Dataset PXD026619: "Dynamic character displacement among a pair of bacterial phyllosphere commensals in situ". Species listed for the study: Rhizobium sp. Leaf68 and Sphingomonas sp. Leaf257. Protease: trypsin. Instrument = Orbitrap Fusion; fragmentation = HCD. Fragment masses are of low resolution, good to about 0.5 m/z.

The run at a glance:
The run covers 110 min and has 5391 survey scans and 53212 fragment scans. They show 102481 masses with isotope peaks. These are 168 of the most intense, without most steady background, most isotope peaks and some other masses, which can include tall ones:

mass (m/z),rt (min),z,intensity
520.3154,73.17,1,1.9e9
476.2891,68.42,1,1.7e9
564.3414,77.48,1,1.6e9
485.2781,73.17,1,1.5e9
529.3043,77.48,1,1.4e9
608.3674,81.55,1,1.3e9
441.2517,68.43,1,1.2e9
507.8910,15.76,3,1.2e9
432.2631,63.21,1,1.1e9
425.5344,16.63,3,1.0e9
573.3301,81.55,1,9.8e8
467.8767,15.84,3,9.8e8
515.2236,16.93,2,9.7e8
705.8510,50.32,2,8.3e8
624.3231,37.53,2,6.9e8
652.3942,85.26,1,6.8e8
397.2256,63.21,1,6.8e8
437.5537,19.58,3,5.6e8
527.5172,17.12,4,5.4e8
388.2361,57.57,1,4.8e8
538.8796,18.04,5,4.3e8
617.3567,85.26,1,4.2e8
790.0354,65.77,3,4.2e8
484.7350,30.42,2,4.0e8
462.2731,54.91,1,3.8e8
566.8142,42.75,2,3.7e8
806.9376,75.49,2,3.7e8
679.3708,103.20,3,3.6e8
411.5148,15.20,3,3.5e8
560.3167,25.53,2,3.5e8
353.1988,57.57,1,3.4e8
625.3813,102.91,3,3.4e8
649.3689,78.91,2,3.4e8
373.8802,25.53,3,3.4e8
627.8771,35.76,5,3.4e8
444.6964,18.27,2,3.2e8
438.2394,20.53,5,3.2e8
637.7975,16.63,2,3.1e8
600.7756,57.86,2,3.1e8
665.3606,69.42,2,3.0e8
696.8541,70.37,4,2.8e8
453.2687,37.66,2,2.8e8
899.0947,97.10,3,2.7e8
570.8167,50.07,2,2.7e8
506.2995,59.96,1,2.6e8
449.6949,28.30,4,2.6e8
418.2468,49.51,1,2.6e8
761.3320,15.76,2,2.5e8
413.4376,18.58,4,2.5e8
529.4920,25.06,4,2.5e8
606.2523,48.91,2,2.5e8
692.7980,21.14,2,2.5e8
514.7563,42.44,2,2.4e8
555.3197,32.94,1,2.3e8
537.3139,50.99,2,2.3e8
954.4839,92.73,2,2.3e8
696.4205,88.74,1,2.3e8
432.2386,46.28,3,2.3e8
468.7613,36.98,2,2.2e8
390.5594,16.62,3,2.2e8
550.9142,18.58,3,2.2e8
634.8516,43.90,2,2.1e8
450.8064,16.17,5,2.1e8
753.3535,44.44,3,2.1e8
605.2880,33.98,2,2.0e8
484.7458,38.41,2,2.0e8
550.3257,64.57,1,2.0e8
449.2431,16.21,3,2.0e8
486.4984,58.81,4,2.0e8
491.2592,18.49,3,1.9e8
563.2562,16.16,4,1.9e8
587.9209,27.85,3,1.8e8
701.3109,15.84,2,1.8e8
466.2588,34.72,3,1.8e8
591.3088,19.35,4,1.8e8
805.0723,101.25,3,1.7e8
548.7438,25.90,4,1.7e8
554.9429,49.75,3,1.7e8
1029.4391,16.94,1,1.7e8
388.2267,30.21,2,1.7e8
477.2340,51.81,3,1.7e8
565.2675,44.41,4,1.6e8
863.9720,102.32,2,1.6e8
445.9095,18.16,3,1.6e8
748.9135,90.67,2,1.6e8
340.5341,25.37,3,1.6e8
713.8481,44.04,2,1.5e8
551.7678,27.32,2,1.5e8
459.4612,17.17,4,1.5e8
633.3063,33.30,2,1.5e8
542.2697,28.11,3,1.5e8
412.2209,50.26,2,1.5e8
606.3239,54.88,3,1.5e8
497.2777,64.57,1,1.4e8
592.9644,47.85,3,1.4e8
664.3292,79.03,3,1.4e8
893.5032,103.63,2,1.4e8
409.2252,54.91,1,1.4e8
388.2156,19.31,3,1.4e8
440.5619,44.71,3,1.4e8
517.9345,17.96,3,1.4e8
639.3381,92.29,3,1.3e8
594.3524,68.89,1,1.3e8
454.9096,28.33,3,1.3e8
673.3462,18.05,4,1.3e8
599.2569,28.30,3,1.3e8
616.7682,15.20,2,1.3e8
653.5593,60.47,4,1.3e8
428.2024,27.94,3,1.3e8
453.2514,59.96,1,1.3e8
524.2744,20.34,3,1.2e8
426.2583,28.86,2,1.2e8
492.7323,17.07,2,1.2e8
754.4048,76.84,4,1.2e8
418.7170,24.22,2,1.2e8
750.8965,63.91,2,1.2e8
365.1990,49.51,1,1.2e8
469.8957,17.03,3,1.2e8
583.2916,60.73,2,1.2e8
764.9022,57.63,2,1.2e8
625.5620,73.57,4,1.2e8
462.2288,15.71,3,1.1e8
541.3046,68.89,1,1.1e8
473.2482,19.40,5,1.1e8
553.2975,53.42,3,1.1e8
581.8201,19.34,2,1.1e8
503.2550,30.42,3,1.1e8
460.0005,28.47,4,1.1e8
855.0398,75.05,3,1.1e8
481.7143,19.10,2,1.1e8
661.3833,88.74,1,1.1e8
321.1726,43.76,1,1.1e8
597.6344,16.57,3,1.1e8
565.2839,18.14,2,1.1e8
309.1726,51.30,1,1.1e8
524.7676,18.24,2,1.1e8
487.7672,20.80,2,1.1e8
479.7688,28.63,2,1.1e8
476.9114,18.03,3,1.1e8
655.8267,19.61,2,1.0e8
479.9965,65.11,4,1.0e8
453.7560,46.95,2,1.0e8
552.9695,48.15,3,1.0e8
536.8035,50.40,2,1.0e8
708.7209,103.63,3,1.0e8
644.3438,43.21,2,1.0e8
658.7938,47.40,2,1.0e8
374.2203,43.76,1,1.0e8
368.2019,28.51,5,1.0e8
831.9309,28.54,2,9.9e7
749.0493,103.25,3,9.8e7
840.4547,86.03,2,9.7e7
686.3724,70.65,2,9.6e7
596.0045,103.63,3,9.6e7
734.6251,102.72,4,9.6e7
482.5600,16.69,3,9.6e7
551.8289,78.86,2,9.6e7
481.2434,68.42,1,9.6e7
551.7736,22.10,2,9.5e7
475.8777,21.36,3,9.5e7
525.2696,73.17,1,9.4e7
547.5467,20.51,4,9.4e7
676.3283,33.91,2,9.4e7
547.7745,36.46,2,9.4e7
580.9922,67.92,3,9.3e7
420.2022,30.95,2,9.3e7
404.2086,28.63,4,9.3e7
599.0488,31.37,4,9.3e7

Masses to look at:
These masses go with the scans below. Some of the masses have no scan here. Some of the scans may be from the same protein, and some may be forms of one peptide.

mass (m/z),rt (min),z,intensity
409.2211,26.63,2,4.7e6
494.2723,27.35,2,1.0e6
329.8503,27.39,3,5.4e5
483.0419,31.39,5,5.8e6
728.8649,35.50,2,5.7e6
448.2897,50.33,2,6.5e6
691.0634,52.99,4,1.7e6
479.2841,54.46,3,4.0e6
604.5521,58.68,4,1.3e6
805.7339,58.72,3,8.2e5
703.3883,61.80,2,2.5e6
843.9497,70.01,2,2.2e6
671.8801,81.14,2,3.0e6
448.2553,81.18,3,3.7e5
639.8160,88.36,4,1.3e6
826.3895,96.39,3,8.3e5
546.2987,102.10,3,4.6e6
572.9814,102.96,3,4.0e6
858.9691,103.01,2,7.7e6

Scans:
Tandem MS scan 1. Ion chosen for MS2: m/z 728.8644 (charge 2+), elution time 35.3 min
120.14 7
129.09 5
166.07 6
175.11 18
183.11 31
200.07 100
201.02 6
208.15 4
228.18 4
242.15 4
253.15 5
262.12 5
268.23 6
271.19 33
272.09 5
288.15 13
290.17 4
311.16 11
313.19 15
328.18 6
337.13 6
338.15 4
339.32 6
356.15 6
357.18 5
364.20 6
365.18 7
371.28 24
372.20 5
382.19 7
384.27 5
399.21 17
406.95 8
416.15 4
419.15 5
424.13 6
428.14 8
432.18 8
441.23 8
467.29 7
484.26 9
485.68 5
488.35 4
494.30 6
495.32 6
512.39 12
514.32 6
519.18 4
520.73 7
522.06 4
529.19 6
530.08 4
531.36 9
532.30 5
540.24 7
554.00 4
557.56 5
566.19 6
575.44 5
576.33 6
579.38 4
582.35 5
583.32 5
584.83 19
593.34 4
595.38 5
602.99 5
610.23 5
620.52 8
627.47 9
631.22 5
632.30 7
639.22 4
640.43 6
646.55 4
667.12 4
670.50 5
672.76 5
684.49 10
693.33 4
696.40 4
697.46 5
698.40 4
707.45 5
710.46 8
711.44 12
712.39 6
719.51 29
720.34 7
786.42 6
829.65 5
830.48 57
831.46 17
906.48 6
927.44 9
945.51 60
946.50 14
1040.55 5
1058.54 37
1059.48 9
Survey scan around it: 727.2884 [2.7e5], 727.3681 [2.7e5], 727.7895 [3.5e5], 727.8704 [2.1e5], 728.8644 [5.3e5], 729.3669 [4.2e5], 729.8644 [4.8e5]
Assigned peaks: y1 (175.11) | b2-NH3 (183.11) | b2 (200.07) | b3-H2O (253.15) | b3 (271.19) | y3 (371.28) | y3 isotope (372.20) | b4-NH3 (382.19) | b4 (399.21) | y7-H2O²⁺ (406.95) | a5 (484.26) | b5-H2O (494.30) | b5-NH3 (495.32) | b5 (512.39) | y4-NH3 (514.32) | y4 (531.36) | y10-H2O²⁺ (584.83) | y11-H2O²⁺ (620.52) | b6 (627.47) | y5 (632.30) | y12-H2O²⁺ (684.49) | b7-H2O (710.46) | y6-H2O or b7-NH3 (711.44) | y7 (830.48) | y7 isotope (831.46) | y8-H2O (927.44) | y8 (945.51) | y8 isotope (946.50) | y9-H2O (1040.55) | y9 (1058.54) | y9 isotope (1059.48)
Top hit: AQAQLDTPTC(+57.02)PVR [0.99]

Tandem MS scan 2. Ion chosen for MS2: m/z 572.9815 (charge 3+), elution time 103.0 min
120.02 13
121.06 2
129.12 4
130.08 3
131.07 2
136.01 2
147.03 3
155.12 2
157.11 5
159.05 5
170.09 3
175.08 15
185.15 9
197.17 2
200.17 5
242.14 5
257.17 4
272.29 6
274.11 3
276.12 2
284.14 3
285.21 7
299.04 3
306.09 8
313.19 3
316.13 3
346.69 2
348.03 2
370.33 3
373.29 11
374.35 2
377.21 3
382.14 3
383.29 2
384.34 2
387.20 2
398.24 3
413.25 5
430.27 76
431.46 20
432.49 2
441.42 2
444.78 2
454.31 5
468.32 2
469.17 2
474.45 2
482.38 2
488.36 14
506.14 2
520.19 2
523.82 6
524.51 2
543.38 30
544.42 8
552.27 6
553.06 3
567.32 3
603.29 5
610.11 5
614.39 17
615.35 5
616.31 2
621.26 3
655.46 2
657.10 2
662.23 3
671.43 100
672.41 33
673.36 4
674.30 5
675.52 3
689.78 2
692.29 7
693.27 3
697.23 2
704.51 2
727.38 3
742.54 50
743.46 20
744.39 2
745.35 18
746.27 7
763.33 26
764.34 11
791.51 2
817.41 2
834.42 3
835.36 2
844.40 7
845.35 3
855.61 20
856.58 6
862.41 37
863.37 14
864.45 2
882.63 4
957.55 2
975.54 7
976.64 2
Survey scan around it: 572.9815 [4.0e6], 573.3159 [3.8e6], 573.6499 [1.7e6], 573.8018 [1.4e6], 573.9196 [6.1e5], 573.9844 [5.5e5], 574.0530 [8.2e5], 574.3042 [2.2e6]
Assigned peaks: imm(F) (120.02) | y1-H2O (157.11) | b2 (159.05) | y1 (175.08) | y2 (274.11) | b3 (306.09) | b4 (377.21) | b10²⁺ (488.36) | b5 (506.14) | y5 (543.38) | y5 isotope (544.42) | b6-H2O (603.29) | y6 (614.39) | y6 isotope (615.35) | b6 (621.26) | y7 (671.43) | y7 isotope (672.41) | b7-H2O (674.30) | b7 (692.29) | b7 isotope (693.27) | y8 (742.54) | y8 isotope (743.46) | b8-H2O (745.35) | b8-H2O isotope (746.27) | b8 (763.33) | b8 isotope (764.34) | y9 (855.61) | y9 isotope (856.58) | b9 (862.41) | b9 isotope (863.37) | b10 (975.54) | b10 isotope (976.64)
Top hit: TGFAEDAAVLAGAVGIVR [0.99]

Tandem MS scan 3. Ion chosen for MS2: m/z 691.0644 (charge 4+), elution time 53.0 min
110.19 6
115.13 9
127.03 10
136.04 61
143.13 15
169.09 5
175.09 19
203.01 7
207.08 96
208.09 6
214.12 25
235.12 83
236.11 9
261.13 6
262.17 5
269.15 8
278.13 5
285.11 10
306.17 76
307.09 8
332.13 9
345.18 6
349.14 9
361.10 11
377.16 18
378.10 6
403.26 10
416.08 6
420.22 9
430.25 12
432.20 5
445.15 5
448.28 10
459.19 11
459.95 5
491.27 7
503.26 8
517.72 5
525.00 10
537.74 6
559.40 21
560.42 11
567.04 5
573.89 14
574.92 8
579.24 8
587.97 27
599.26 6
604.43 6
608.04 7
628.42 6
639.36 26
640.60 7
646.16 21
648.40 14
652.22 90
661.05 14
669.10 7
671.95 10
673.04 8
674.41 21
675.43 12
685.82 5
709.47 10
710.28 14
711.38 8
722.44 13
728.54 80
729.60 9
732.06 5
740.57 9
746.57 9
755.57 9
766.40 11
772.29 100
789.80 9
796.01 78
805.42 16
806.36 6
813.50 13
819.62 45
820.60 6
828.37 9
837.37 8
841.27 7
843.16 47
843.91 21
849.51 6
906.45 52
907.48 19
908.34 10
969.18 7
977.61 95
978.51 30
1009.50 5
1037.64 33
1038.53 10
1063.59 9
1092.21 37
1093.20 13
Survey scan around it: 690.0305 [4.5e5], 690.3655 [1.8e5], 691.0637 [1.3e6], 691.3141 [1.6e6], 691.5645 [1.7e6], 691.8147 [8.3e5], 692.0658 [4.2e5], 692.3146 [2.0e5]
Assigned peaks: imm(H) (110.19) | imm(Y) (136.04) | y1 (175.09) | a2 (207.08) | b2 (235.12) | a3 (278.13) | b3 (306.17) | b4 (377.16) | b4 isotope (378.10) | y7²⁺ (403.26) | a5 (420.22) | y4 (430.25) | b5 (448.28) | y5 (559.40) | b6 (579.24) | y6 (674.41) | y6 isotope (675.43) | y7 (805.42) | y7 isotope (806.36) | y24³⁺ (843.16)
Top hit: AYAAAMGGDPC(+57.02)QPTPAHMKMDEAAIR picked at isotope +1 [0.70]; AYAAAMGGDPC(+57.02)Q(+0.98)PTPAHMKMDEAAIR [0.15]; anything else [0.15]
The extra dalton could be deamidation or an isotope peak.

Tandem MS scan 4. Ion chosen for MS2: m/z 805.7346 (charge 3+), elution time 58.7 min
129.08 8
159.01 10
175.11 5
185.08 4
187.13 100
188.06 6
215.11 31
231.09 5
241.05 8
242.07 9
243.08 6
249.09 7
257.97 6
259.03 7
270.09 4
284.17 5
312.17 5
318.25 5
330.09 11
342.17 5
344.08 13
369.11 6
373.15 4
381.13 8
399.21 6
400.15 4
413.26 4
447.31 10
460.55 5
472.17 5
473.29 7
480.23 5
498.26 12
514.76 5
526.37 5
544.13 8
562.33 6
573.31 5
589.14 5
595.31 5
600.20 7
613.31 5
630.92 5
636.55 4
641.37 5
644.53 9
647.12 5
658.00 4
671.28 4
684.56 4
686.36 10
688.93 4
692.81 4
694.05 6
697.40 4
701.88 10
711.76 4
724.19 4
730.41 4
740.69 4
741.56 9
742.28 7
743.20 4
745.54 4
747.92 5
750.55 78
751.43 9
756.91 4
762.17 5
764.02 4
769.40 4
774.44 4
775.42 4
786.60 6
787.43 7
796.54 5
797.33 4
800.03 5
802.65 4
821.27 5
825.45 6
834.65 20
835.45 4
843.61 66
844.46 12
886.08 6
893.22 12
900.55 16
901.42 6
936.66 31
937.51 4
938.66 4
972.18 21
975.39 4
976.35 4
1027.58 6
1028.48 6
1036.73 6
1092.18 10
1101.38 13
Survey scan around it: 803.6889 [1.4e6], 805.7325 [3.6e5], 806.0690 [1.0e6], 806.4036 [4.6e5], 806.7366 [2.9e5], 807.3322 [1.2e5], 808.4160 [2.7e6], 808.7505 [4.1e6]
Assigned peaks: imm(W) (159.01) | a2 (187.13) | b2 (215.11) | y3 (318.25) | b3 (344.08) | y4 (447.31) | b4 (473.29) | y5 (562.33) | y11²⁺ (644.53) | y12²⁺ (701.88) | b7 (730.41) | y13-H2O²⁺ (741.56) | y13²⁺ (750.55) | y14-H2O²⁺ (834.65) | y14²⁺ (843.61) | y15²⁺ (893.22) | y8 (900.55) | y8 isotope (901.42) | y16²⁺ (936.66) | y17²⁺ (972.18) | y19-H2O²⁺ (1092.18) | y19²⁺ (1101.38)
Top hit: TIEEASVWPDC(+57.02)VKPLKDENGK [0.99]

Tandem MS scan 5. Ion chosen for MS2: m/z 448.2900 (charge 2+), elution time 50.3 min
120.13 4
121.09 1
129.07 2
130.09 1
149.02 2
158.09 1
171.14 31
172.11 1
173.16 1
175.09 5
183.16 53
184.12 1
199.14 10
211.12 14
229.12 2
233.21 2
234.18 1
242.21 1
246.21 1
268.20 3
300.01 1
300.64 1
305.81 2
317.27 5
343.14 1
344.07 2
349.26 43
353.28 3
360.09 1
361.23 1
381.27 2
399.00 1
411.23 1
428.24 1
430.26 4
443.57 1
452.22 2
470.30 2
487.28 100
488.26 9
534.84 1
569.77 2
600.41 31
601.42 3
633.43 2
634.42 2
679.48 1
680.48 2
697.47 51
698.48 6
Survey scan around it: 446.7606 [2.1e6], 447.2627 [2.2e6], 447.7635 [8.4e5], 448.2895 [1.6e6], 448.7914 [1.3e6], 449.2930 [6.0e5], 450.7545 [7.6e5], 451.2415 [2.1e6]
Assigned peaks: y1 (175.09) | y3 (317.27) | y4 (430.26) | y5 (487.28) | y5 isotope (488.26)
Top hit: IVPVGLAAR [0.85]; anything else [0.15]

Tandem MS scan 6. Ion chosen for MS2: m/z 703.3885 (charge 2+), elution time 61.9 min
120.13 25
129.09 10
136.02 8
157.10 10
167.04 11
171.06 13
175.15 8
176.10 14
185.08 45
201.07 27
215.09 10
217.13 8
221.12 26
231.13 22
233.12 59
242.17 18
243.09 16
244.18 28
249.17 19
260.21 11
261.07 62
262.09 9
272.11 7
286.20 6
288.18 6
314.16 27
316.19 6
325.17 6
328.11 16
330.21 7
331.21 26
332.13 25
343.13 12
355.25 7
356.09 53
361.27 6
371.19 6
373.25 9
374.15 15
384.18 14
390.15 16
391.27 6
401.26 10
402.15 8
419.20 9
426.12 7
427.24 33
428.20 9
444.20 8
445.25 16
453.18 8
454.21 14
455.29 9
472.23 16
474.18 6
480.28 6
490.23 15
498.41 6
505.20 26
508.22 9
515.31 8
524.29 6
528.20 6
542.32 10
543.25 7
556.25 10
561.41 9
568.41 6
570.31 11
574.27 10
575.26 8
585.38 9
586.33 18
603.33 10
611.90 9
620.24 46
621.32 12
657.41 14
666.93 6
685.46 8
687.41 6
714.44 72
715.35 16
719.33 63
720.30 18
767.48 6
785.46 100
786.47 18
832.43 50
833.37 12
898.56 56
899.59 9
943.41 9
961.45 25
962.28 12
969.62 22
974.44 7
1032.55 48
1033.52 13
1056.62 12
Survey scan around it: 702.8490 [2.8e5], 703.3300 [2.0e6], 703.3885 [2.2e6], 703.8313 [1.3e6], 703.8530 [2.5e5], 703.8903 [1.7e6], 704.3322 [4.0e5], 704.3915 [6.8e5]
Assigned peaks: y1-H2O (129.09) | a2 (221.12) | b2-H2O (231.13) | y2 (244.18) | b2 (249.17) | y3-NH3 (314.16) | y3 (331.21) | b4-H2O (419.20) | a5 (480.28) | b5-H2O (490.23) | y5-NH3 (498.41) | b5 (508.22) | y5 (515.31) | y6-H2O (568.41) | y6 (586.33) | b6-H2O (603.33) | b6 (621.32) | y7 (657.41) | y8 (714.44) | y8 isotope (715.35) | y9-H2O (767.48) | y9 (785.46) | y9 isotope (786.47) | y10 (898.56) | y10 isotope (899.59) | y11 (969.62) | y12 (1056.62)
Top hit: FTTSAIAGAALASPK [0.99]

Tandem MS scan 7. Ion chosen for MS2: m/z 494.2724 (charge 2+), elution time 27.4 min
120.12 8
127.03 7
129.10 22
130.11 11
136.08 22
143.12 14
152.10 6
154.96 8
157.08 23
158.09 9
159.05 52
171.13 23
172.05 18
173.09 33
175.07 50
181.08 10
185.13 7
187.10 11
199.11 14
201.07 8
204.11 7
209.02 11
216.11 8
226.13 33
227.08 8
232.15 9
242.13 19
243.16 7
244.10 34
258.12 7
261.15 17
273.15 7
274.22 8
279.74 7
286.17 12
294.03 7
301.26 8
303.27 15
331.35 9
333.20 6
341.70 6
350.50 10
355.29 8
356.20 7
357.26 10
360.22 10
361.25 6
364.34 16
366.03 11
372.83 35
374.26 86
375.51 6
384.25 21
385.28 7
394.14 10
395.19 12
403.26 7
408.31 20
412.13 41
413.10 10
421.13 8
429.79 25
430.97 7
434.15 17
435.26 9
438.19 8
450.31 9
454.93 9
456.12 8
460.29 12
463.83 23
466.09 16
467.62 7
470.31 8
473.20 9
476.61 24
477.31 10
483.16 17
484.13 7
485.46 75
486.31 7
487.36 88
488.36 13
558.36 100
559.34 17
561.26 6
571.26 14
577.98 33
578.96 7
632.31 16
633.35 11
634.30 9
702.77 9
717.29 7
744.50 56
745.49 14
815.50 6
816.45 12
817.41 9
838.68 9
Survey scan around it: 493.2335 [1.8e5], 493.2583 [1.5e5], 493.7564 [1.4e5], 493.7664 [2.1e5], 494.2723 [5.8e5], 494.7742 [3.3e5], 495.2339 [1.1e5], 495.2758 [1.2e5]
Assigned peaks: y1-H2O (157.08) | imm(W) (159.05) | y1 (175.07) | a2 (216.11) | b2-H2O (226.13) | b2 (244.10) | y5²⁺ (279.74) | y2-NH3 (286.17) | y2 (303.27) | y3-NH3 (357.26) | y6²⁺ (372.83) | y3 (374.26) | b3-H2O (412.13) | y7²⁺ (429.79) | y4-NH3 (470.31) | b4-H2O (483.16) | prec-H2O²⁺ (485.46) | y4 (487.36) | y4 isotope (488.36) | y5 (558.36) | y5 isotope (559.34) | y6 (744.50) | y6 isotope (745.49)
Top hit: ENWAIAKR [0.99]

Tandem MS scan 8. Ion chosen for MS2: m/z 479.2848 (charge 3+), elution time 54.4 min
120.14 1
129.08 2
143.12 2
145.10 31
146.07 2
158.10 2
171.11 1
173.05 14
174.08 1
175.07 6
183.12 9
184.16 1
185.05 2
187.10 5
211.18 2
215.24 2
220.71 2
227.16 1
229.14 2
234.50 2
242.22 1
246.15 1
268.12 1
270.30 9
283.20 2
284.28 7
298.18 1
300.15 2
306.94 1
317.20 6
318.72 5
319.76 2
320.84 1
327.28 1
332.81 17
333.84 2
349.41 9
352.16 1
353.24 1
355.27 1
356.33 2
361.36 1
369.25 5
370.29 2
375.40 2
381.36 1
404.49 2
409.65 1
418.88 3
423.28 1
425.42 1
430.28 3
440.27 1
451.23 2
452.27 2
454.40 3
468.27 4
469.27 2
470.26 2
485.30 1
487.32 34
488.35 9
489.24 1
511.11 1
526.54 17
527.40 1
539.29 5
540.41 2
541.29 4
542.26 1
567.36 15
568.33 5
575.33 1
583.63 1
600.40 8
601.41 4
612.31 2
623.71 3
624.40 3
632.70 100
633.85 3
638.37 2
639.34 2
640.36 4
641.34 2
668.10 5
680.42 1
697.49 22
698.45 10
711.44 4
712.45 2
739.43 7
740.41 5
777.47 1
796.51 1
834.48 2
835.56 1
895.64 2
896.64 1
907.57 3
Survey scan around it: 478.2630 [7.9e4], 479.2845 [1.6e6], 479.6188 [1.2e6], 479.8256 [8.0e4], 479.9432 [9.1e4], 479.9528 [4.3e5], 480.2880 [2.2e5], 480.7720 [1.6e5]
Relative to scan 5, the neutral mass is about 540.27 Da heavier. Recurring here: that scan's y1, y3, y4 and y5.
Assigned peaks: a2 (145.10) | b2 (173.05) | y1 (175.07) | y2-NH3 (229.14) | b3 (270.30) | y3 (317.20) | y4 (430.28) | y5-NH3 (470.26) | y5 (487.32) | y5 isotope (488.35) | y10²⁺ (526.54) | b5 (541.29) | b5 isotope (542.26) | y12²⁺ (632.70) | y13²⁺ (668.10) | y9 (895.64) | y9 isotope (896.64)
Top hit: TAPDRIVPVGLAAR [0.98]

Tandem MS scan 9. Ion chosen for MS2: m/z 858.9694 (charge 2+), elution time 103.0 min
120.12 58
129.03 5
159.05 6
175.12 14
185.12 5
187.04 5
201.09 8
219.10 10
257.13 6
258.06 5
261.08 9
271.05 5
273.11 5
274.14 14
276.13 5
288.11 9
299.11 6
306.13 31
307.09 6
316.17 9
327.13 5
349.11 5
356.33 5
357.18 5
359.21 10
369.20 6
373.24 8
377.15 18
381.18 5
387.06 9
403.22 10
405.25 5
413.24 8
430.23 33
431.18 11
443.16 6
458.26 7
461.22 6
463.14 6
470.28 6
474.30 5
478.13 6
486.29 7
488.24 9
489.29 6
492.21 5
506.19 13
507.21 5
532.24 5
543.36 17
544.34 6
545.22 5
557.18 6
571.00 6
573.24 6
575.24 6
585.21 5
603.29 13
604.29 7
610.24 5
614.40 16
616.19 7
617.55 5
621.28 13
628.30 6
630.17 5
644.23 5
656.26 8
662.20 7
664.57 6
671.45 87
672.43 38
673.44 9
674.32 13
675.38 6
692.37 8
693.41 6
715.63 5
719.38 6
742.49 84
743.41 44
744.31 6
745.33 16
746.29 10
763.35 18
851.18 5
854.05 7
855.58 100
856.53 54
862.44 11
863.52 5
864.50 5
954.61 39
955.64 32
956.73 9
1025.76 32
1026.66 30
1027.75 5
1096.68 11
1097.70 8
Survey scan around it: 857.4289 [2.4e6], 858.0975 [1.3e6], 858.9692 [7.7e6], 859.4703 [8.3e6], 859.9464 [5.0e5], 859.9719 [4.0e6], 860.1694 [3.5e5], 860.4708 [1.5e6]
Same neutral mass as scan 2, in a different charge state and at about the same time. Recurring here: that scan's b9, y1, y2, y5, y6, y7, y8 and y9.
Assigned peaks: imm(F) (120.12) | b2 (159.05) | y1 (175.12) | y2-NH3 (257.13) | y2 (274.14) | b3-H2O (288.11) | b3 (306.13) | a4 (349.11) | b4-H2O (359.21) | b4 (377.15) | b5-H2O (488.24) | b5 (506.19) | b5 isotope (507.21) | y5 (543.36) | y5 isotope (544.34) | b6-H2O (603.29) | b6-H2O isotope (604.29) | y6 (614.40) | b6 (621.28) | y7 (671.45) | y7 isotope (672.43) | b7-H2O (674.32) | b7-H2O isotope (675.38) | b7 (692.37) | y8 (742.49) | y8 isotope (743.41) | b8-H2O (745.33) | b8-H2O isotope (746.29) | b8 (763.35) | y9 (855.58) | y9 isotope (856.53) | b9 (862.44) | b9 isotope (863.52) | y10 (954.61) | y11 (1025.76) | y12 (1096.68) | y12 isotope (1097.70)
Top hit: TGFAEDAAVLAGAVGIVR [0.98]

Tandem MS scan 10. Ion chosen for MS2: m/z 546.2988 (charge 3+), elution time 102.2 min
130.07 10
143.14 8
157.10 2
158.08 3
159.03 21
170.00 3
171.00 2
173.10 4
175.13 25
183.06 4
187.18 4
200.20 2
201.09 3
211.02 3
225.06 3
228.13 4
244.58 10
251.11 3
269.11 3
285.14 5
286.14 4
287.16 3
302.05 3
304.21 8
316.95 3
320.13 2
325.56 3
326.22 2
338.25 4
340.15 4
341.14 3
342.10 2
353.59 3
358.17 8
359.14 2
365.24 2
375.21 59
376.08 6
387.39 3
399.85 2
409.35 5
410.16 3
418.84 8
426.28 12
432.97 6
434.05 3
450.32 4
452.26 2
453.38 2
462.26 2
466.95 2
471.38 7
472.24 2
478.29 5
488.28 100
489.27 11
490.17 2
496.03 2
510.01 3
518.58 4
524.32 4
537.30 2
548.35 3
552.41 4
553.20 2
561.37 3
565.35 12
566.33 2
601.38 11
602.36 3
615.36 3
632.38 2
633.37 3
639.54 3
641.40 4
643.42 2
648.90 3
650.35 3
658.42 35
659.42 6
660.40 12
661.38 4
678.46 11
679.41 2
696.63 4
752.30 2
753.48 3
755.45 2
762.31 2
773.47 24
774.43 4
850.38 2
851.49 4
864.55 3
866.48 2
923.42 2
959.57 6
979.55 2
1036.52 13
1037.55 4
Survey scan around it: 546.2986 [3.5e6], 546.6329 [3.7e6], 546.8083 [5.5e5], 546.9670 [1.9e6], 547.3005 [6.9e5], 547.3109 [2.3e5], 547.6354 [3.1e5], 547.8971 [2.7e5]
Assigned peaks: y1-H2O (157.10) | imm(W) (159.03) | y1 (175.13) | a2 (200.20) | b2 (228.13) | y4²⁺ (244.58) | y2 (304.21) | y3 (375.21) | y3 isotope (376.08) | b4 (478.29) | y4 (488.28) | y4 isotope (489.27) | b5-NH3 (548.35) | b5 (565.35) | b5 isotope (566.33) | y5 (601.38) | y5 isotope (602.36) | y6-NH3 (641.40) | y11²⁺ (648.90) | y6 (658.42) | y6 isotope (659.42) | b6-H2O (660.40) | b6 (678.46) | b6 isotope (679.41) | y7 (773.47) | y7 isotope (774.43) | b7 (864.55) | y8 (959.57) | b8 (979.55) | b9 (1036.52) | b9 isotope (1037.55)
Top hit: LNLHSIWDGLLAER [0.99]

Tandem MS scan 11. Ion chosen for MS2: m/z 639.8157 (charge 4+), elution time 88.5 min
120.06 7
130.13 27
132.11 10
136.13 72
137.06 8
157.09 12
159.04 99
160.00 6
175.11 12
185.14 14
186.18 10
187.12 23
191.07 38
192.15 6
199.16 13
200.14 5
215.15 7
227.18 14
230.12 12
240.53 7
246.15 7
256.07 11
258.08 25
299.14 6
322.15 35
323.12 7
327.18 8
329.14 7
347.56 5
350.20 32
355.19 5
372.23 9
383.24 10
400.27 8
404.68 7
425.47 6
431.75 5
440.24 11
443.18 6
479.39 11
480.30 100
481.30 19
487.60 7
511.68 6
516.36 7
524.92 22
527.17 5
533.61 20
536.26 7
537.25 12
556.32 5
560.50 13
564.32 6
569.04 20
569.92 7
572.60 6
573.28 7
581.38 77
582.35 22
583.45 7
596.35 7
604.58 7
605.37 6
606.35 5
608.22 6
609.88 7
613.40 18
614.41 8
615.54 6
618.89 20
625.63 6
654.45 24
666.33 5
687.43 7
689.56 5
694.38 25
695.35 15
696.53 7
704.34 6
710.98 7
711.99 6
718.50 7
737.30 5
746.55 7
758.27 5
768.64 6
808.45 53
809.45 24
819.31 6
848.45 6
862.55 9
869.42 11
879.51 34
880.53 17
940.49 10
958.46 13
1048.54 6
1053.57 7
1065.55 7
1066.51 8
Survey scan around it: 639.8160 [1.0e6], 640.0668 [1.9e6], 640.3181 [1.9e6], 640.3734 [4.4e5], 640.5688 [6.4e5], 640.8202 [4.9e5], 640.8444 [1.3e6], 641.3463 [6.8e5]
Assigned peaks: imm(Y) (136.13) | y1-H2O (157.09) | imm(W) (159.04) | y1 (175.11) | y2 (246.15) | a2 (322.15) | b2 (350.20) | y3 (383.24) | y8²⁺ (440.24) | y4 (480.30) | y4 isotope (481.30) | y9²⁺ or b8²⁺ (533.61) | y5-NH3 (564.32) | y5 (581.38) | y5 isotope (582.35) | b10²⁺ (618.89) | b11²⁺ (654.45) | y6 (694.38) | b12²⁺ (710.98) | y7 (808.45) | y7 isotope (809.45) | y8-NH3 (862.55) | y8 (879.51) | y8 isotope (880.53) | y18²⁺ (958.46) | y9 (1065.55) | b8 (1066.51)
Top hit: YWEYGHETVAAIAWANITPHAR [0.99]

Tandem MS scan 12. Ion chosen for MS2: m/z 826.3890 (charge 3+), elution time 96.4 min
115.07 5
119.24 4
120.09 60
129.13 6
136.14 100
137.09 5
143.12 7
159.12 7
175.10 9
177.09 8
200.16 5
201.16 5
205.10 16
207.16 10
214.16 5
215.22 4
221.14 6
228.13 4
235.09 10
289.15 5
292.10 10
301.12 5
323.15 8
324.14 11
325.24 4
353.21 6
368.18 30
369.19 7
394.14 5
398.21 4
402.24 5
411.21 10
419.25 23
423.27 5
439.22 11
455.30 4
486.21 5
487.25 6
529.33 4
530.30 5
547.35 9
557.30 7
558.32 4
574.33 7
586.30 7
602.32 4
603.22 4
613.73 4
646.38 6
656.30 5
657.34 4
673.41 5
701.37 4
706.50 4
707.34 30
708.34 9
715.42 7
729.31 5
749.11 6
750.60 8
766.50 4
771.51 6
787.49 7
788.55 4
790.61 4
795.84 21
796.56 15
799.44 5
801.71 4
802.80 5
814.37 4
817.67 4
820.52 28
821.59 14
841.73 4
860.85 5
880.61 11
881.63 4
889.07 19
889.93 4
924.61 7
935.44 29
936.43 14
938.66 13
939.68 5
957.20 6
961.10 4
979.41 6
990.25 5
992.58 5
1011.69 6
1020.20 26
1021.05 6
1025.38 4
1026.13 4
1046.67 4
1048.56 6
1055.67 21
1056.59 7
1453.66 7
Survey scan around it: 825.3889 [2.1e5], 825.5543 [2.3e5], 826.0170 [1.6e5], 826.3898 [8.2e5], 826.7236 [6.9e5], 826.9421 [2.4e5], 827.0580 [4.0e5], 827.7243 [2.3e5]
Assigned peaks: imm(F) (120.09) | imm(Y) (136.14) | imm(W) (159.12) | y1 (175.10) | a2 (177.09) | b2 (205.10) | b3 (368.18) | b3 isotope (369.19) | y3-NH3 (402.24) | a4 or y6²⁺ (411.21) | y3 (419.25) | b4 (439.22) | y4-H2O (529.33) | y4-NH3 (530.30) | y4 (547.35) | b5 (602.32) | b6 (701.37) | y5 (707.34) | y5 isotope (708.34) | b11²⁺ (715.42) | y12²⁺ (795.84) | y13²⁺ (889.07) | y7 (935.44) | y7 isotope (936.43) | y14²⁺ (938.66) | y15²⁺ (1020.20) | y8 (1048.56) | y16²⁺ (1055.67) | y11 (1453.66)
Top hit: FGYAYVWHYQNIDIC(+57.02)QPFR [0.99]

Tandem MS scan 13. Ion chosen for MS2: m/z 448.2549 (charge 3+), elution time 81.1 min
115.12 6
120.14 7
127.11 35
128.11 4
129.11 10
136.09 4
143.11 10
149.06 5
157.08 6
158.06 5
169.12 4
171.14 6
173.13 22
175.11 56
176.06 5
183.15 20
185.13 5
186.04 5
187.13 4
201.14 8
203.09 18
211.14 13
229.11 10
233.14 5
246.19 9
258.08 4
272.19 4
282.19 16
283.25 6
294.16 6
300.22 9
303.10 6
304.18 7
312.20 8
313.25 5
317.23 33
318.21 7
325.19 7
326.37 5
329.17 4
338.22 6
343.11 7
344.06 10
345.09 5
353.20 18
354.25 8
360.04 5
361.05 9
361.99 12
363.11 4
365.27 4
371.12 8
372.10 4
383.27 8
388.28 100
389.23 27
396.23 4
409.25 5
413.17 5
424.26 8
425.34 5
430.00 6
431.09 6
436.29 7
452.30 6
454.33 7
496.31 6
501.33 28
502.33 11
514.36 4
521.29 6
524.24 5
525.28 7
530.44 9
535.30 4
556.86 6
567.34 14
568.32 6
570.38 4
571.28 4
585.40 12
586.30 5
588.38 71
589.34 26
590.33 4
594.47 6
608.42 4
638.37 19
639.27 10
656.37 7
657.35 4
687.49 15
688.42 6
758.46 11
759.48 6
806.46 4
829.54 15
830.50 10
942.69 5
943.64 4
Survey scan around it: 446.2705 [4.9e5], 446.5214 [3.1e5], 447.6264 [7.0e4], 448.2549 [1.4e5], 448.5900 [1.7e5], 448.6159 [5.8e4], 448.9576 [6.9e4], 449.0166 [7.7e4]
Assigned peaks: y1 (175.11) | b2-H2O (185.13) | b2 (203.09) | y2-NH3 (229.11) | y2 (246.19) | y3-NH3 (300.22) | b3 (304.18) | y3 (317.23) | y7²⁺ (344.06) | b4-H2O (383.27) | y4 (388.28) | y4 isotope (389.23) | b5-H2O (496.31) | y5 (501.33) | y5 isotope (502.33) | b6-H2O (567.34) | b6-H2O isotope (568.32) | y6-H2O (570.38) | y6 (588.38) | y6 isotope (589.34) | b7-H2O (638.37) | b7-H2O isotope (639.27) | b7 (656.37) | y7 (687.49) | y7 isotope (688.42) | y8 (758.46) | y8 isotope (759.48) | y9 (829.54) | y9 isotope (830.50) | y10 (942.69)
Top hit: AMTPLAAVSIAAAR [0.99]

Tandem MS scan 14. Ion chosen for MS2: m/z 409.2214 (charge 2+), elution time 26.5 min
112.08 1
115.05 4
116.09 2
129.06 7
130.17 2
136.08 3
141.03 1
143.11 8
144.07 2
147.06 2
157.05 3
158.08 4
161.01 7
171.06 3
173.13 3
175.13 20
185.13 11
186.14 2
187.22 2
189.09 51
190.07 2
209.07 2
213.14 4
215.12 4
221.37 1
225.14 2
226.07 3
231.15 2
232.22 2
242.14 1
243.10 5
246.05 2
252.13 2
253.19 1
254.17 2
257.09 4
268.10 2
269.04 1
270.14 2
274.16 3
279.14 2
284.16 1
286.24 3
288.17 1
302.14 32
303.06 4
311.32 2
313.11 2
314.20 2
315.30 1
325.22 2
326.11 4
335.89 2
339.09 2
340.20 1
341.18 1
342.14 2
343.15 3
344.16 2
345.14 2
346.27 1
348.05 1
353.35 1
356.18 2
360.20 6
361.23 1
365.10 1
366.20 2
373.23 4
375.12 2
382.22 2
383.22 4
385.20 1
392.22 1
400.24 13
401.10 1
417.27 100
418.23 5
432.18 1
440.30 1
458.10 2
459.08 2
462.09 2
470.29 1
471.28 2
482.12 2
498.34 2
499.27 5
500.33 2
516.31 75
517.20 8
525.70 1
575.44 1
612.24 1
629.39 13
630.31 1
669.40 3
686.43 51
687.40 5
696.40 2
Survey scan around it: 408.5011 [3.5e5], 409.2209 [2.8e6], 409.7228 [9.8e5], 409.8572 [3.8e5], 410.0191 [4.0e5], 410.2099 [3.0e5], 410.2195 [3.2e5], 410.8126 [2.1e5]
Assigned peaks: y1-NH3 (158.08) | a2 (161.01) | b2-H2O (171.06) | y1 (175.13) | b2 (189.09) | a3 (274.16) | y2-NH3 (286.24) | b3 (302.14) | y3-NH3 (343.15) | y3 (360.20) | y3 isotope (361.23) | a4 (373.23) | b4-H2O (383.22) | y4 (417.27) | y4 isotope (418.23) | y5-NH3 (499.27) | y5-NH3 isotope (500.33) | y5 (516.31) | y5 isotope (517.20) | y6 (629.39) | y6 isotope (630.31) | y7-NH3 (669.40) | y7 (686.43) | y7 isotope (687.40)
Top hit: MGLVGGQR [0.99]

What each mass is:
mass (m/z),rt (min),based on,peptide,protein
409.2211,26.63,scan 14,MGLVGGQR,DUF4126 family protein (A0ABU5LPN7)
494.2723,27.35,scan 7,ENWAIAKR,S1/P1 nuclease (A0ABU5LV39)
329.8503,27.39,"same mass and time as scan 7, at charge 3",ENWAIAKR,S1/P1 nuclease (A0ABU5LV39)
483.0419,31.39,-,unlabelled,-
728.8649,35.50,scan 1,AQAQLDTPTC(+57.02)PVR,a variant or close relative of S1/P1 nuclease (A0ABU5LV39)
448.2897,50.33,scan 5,IVPVGLAAR,a variant or close relative of DUF4126 family protein (A0ABU5LPN7)
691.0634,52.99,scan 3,AYAAAMGGDPC(+57.02)QPTPAHMKMDEAAIR picked at isotope +1 (uncertain),S1/P1 nuclease (A0ABU5LV39)
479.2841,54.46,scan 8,TAPDRIVPVGLAAR,a variant or close relative of DUF4126 family protein (A0ABU5LPN7)
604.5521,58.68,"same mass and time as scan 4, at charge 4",TIEEASVWPDC(+57.02)VKPLKDENGK,S1/P1 nuclease (A0ABU5LV39)
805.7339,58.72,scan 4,TIEEASVWPDC(+57.02)VKPLKDENGK,S1/P1 nuclease (A0ABU5LV39)
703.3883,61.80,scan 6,FTTSAIAGAALASPK,DUF4126 family protein (A0ABU5LPN7)
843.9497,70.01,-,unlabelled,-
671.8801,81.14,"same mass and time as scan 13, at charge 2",AMTPLAAVSIAAAR,DUF4126 family protein (A0ABU5LPN7)
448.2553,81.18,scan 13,AMTPLAAVSIAAAR,DUF4126 family protein (A0ABU5LPN7)
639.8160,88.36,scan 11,YWEYGHETVAAIAWANITPHAR,S1/P1 nuclease (A0ABU5LV39)
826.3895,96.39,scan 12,FGYAYVWHYQNIDIC(+57.02)QPFR,S1/P1 nuclease (A0ABU5LV39)
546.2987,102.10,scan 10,LNLHSIWDGLLAER,S1/P1 nuclease (A0ABU5LV39)
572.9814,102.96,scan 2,TGFAEDAAVLAGAVGIVR,DUF4126 family protein (A0ABU5LPN7)
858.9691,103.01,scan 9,TGFAEDAAVLAGAVGIVR,DUF4126 family protein (A0ABU5LPN7)

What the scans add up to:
- Scans 1, 3, 4, 7, 10, 11 and 12: 7 peptides of S1/P1 nuclease (N4G62_17360, A0ABU5LV39, Sphingomonas sanguinis) or of its close relatives.
- Scans 2, 5, 6, 8, 9, 13 and 14: 6 peptides of DUF4126 family protein (N4G62_07625, A0ABU5LPN7, Sphingomonas sanguinis) or of its close relatives.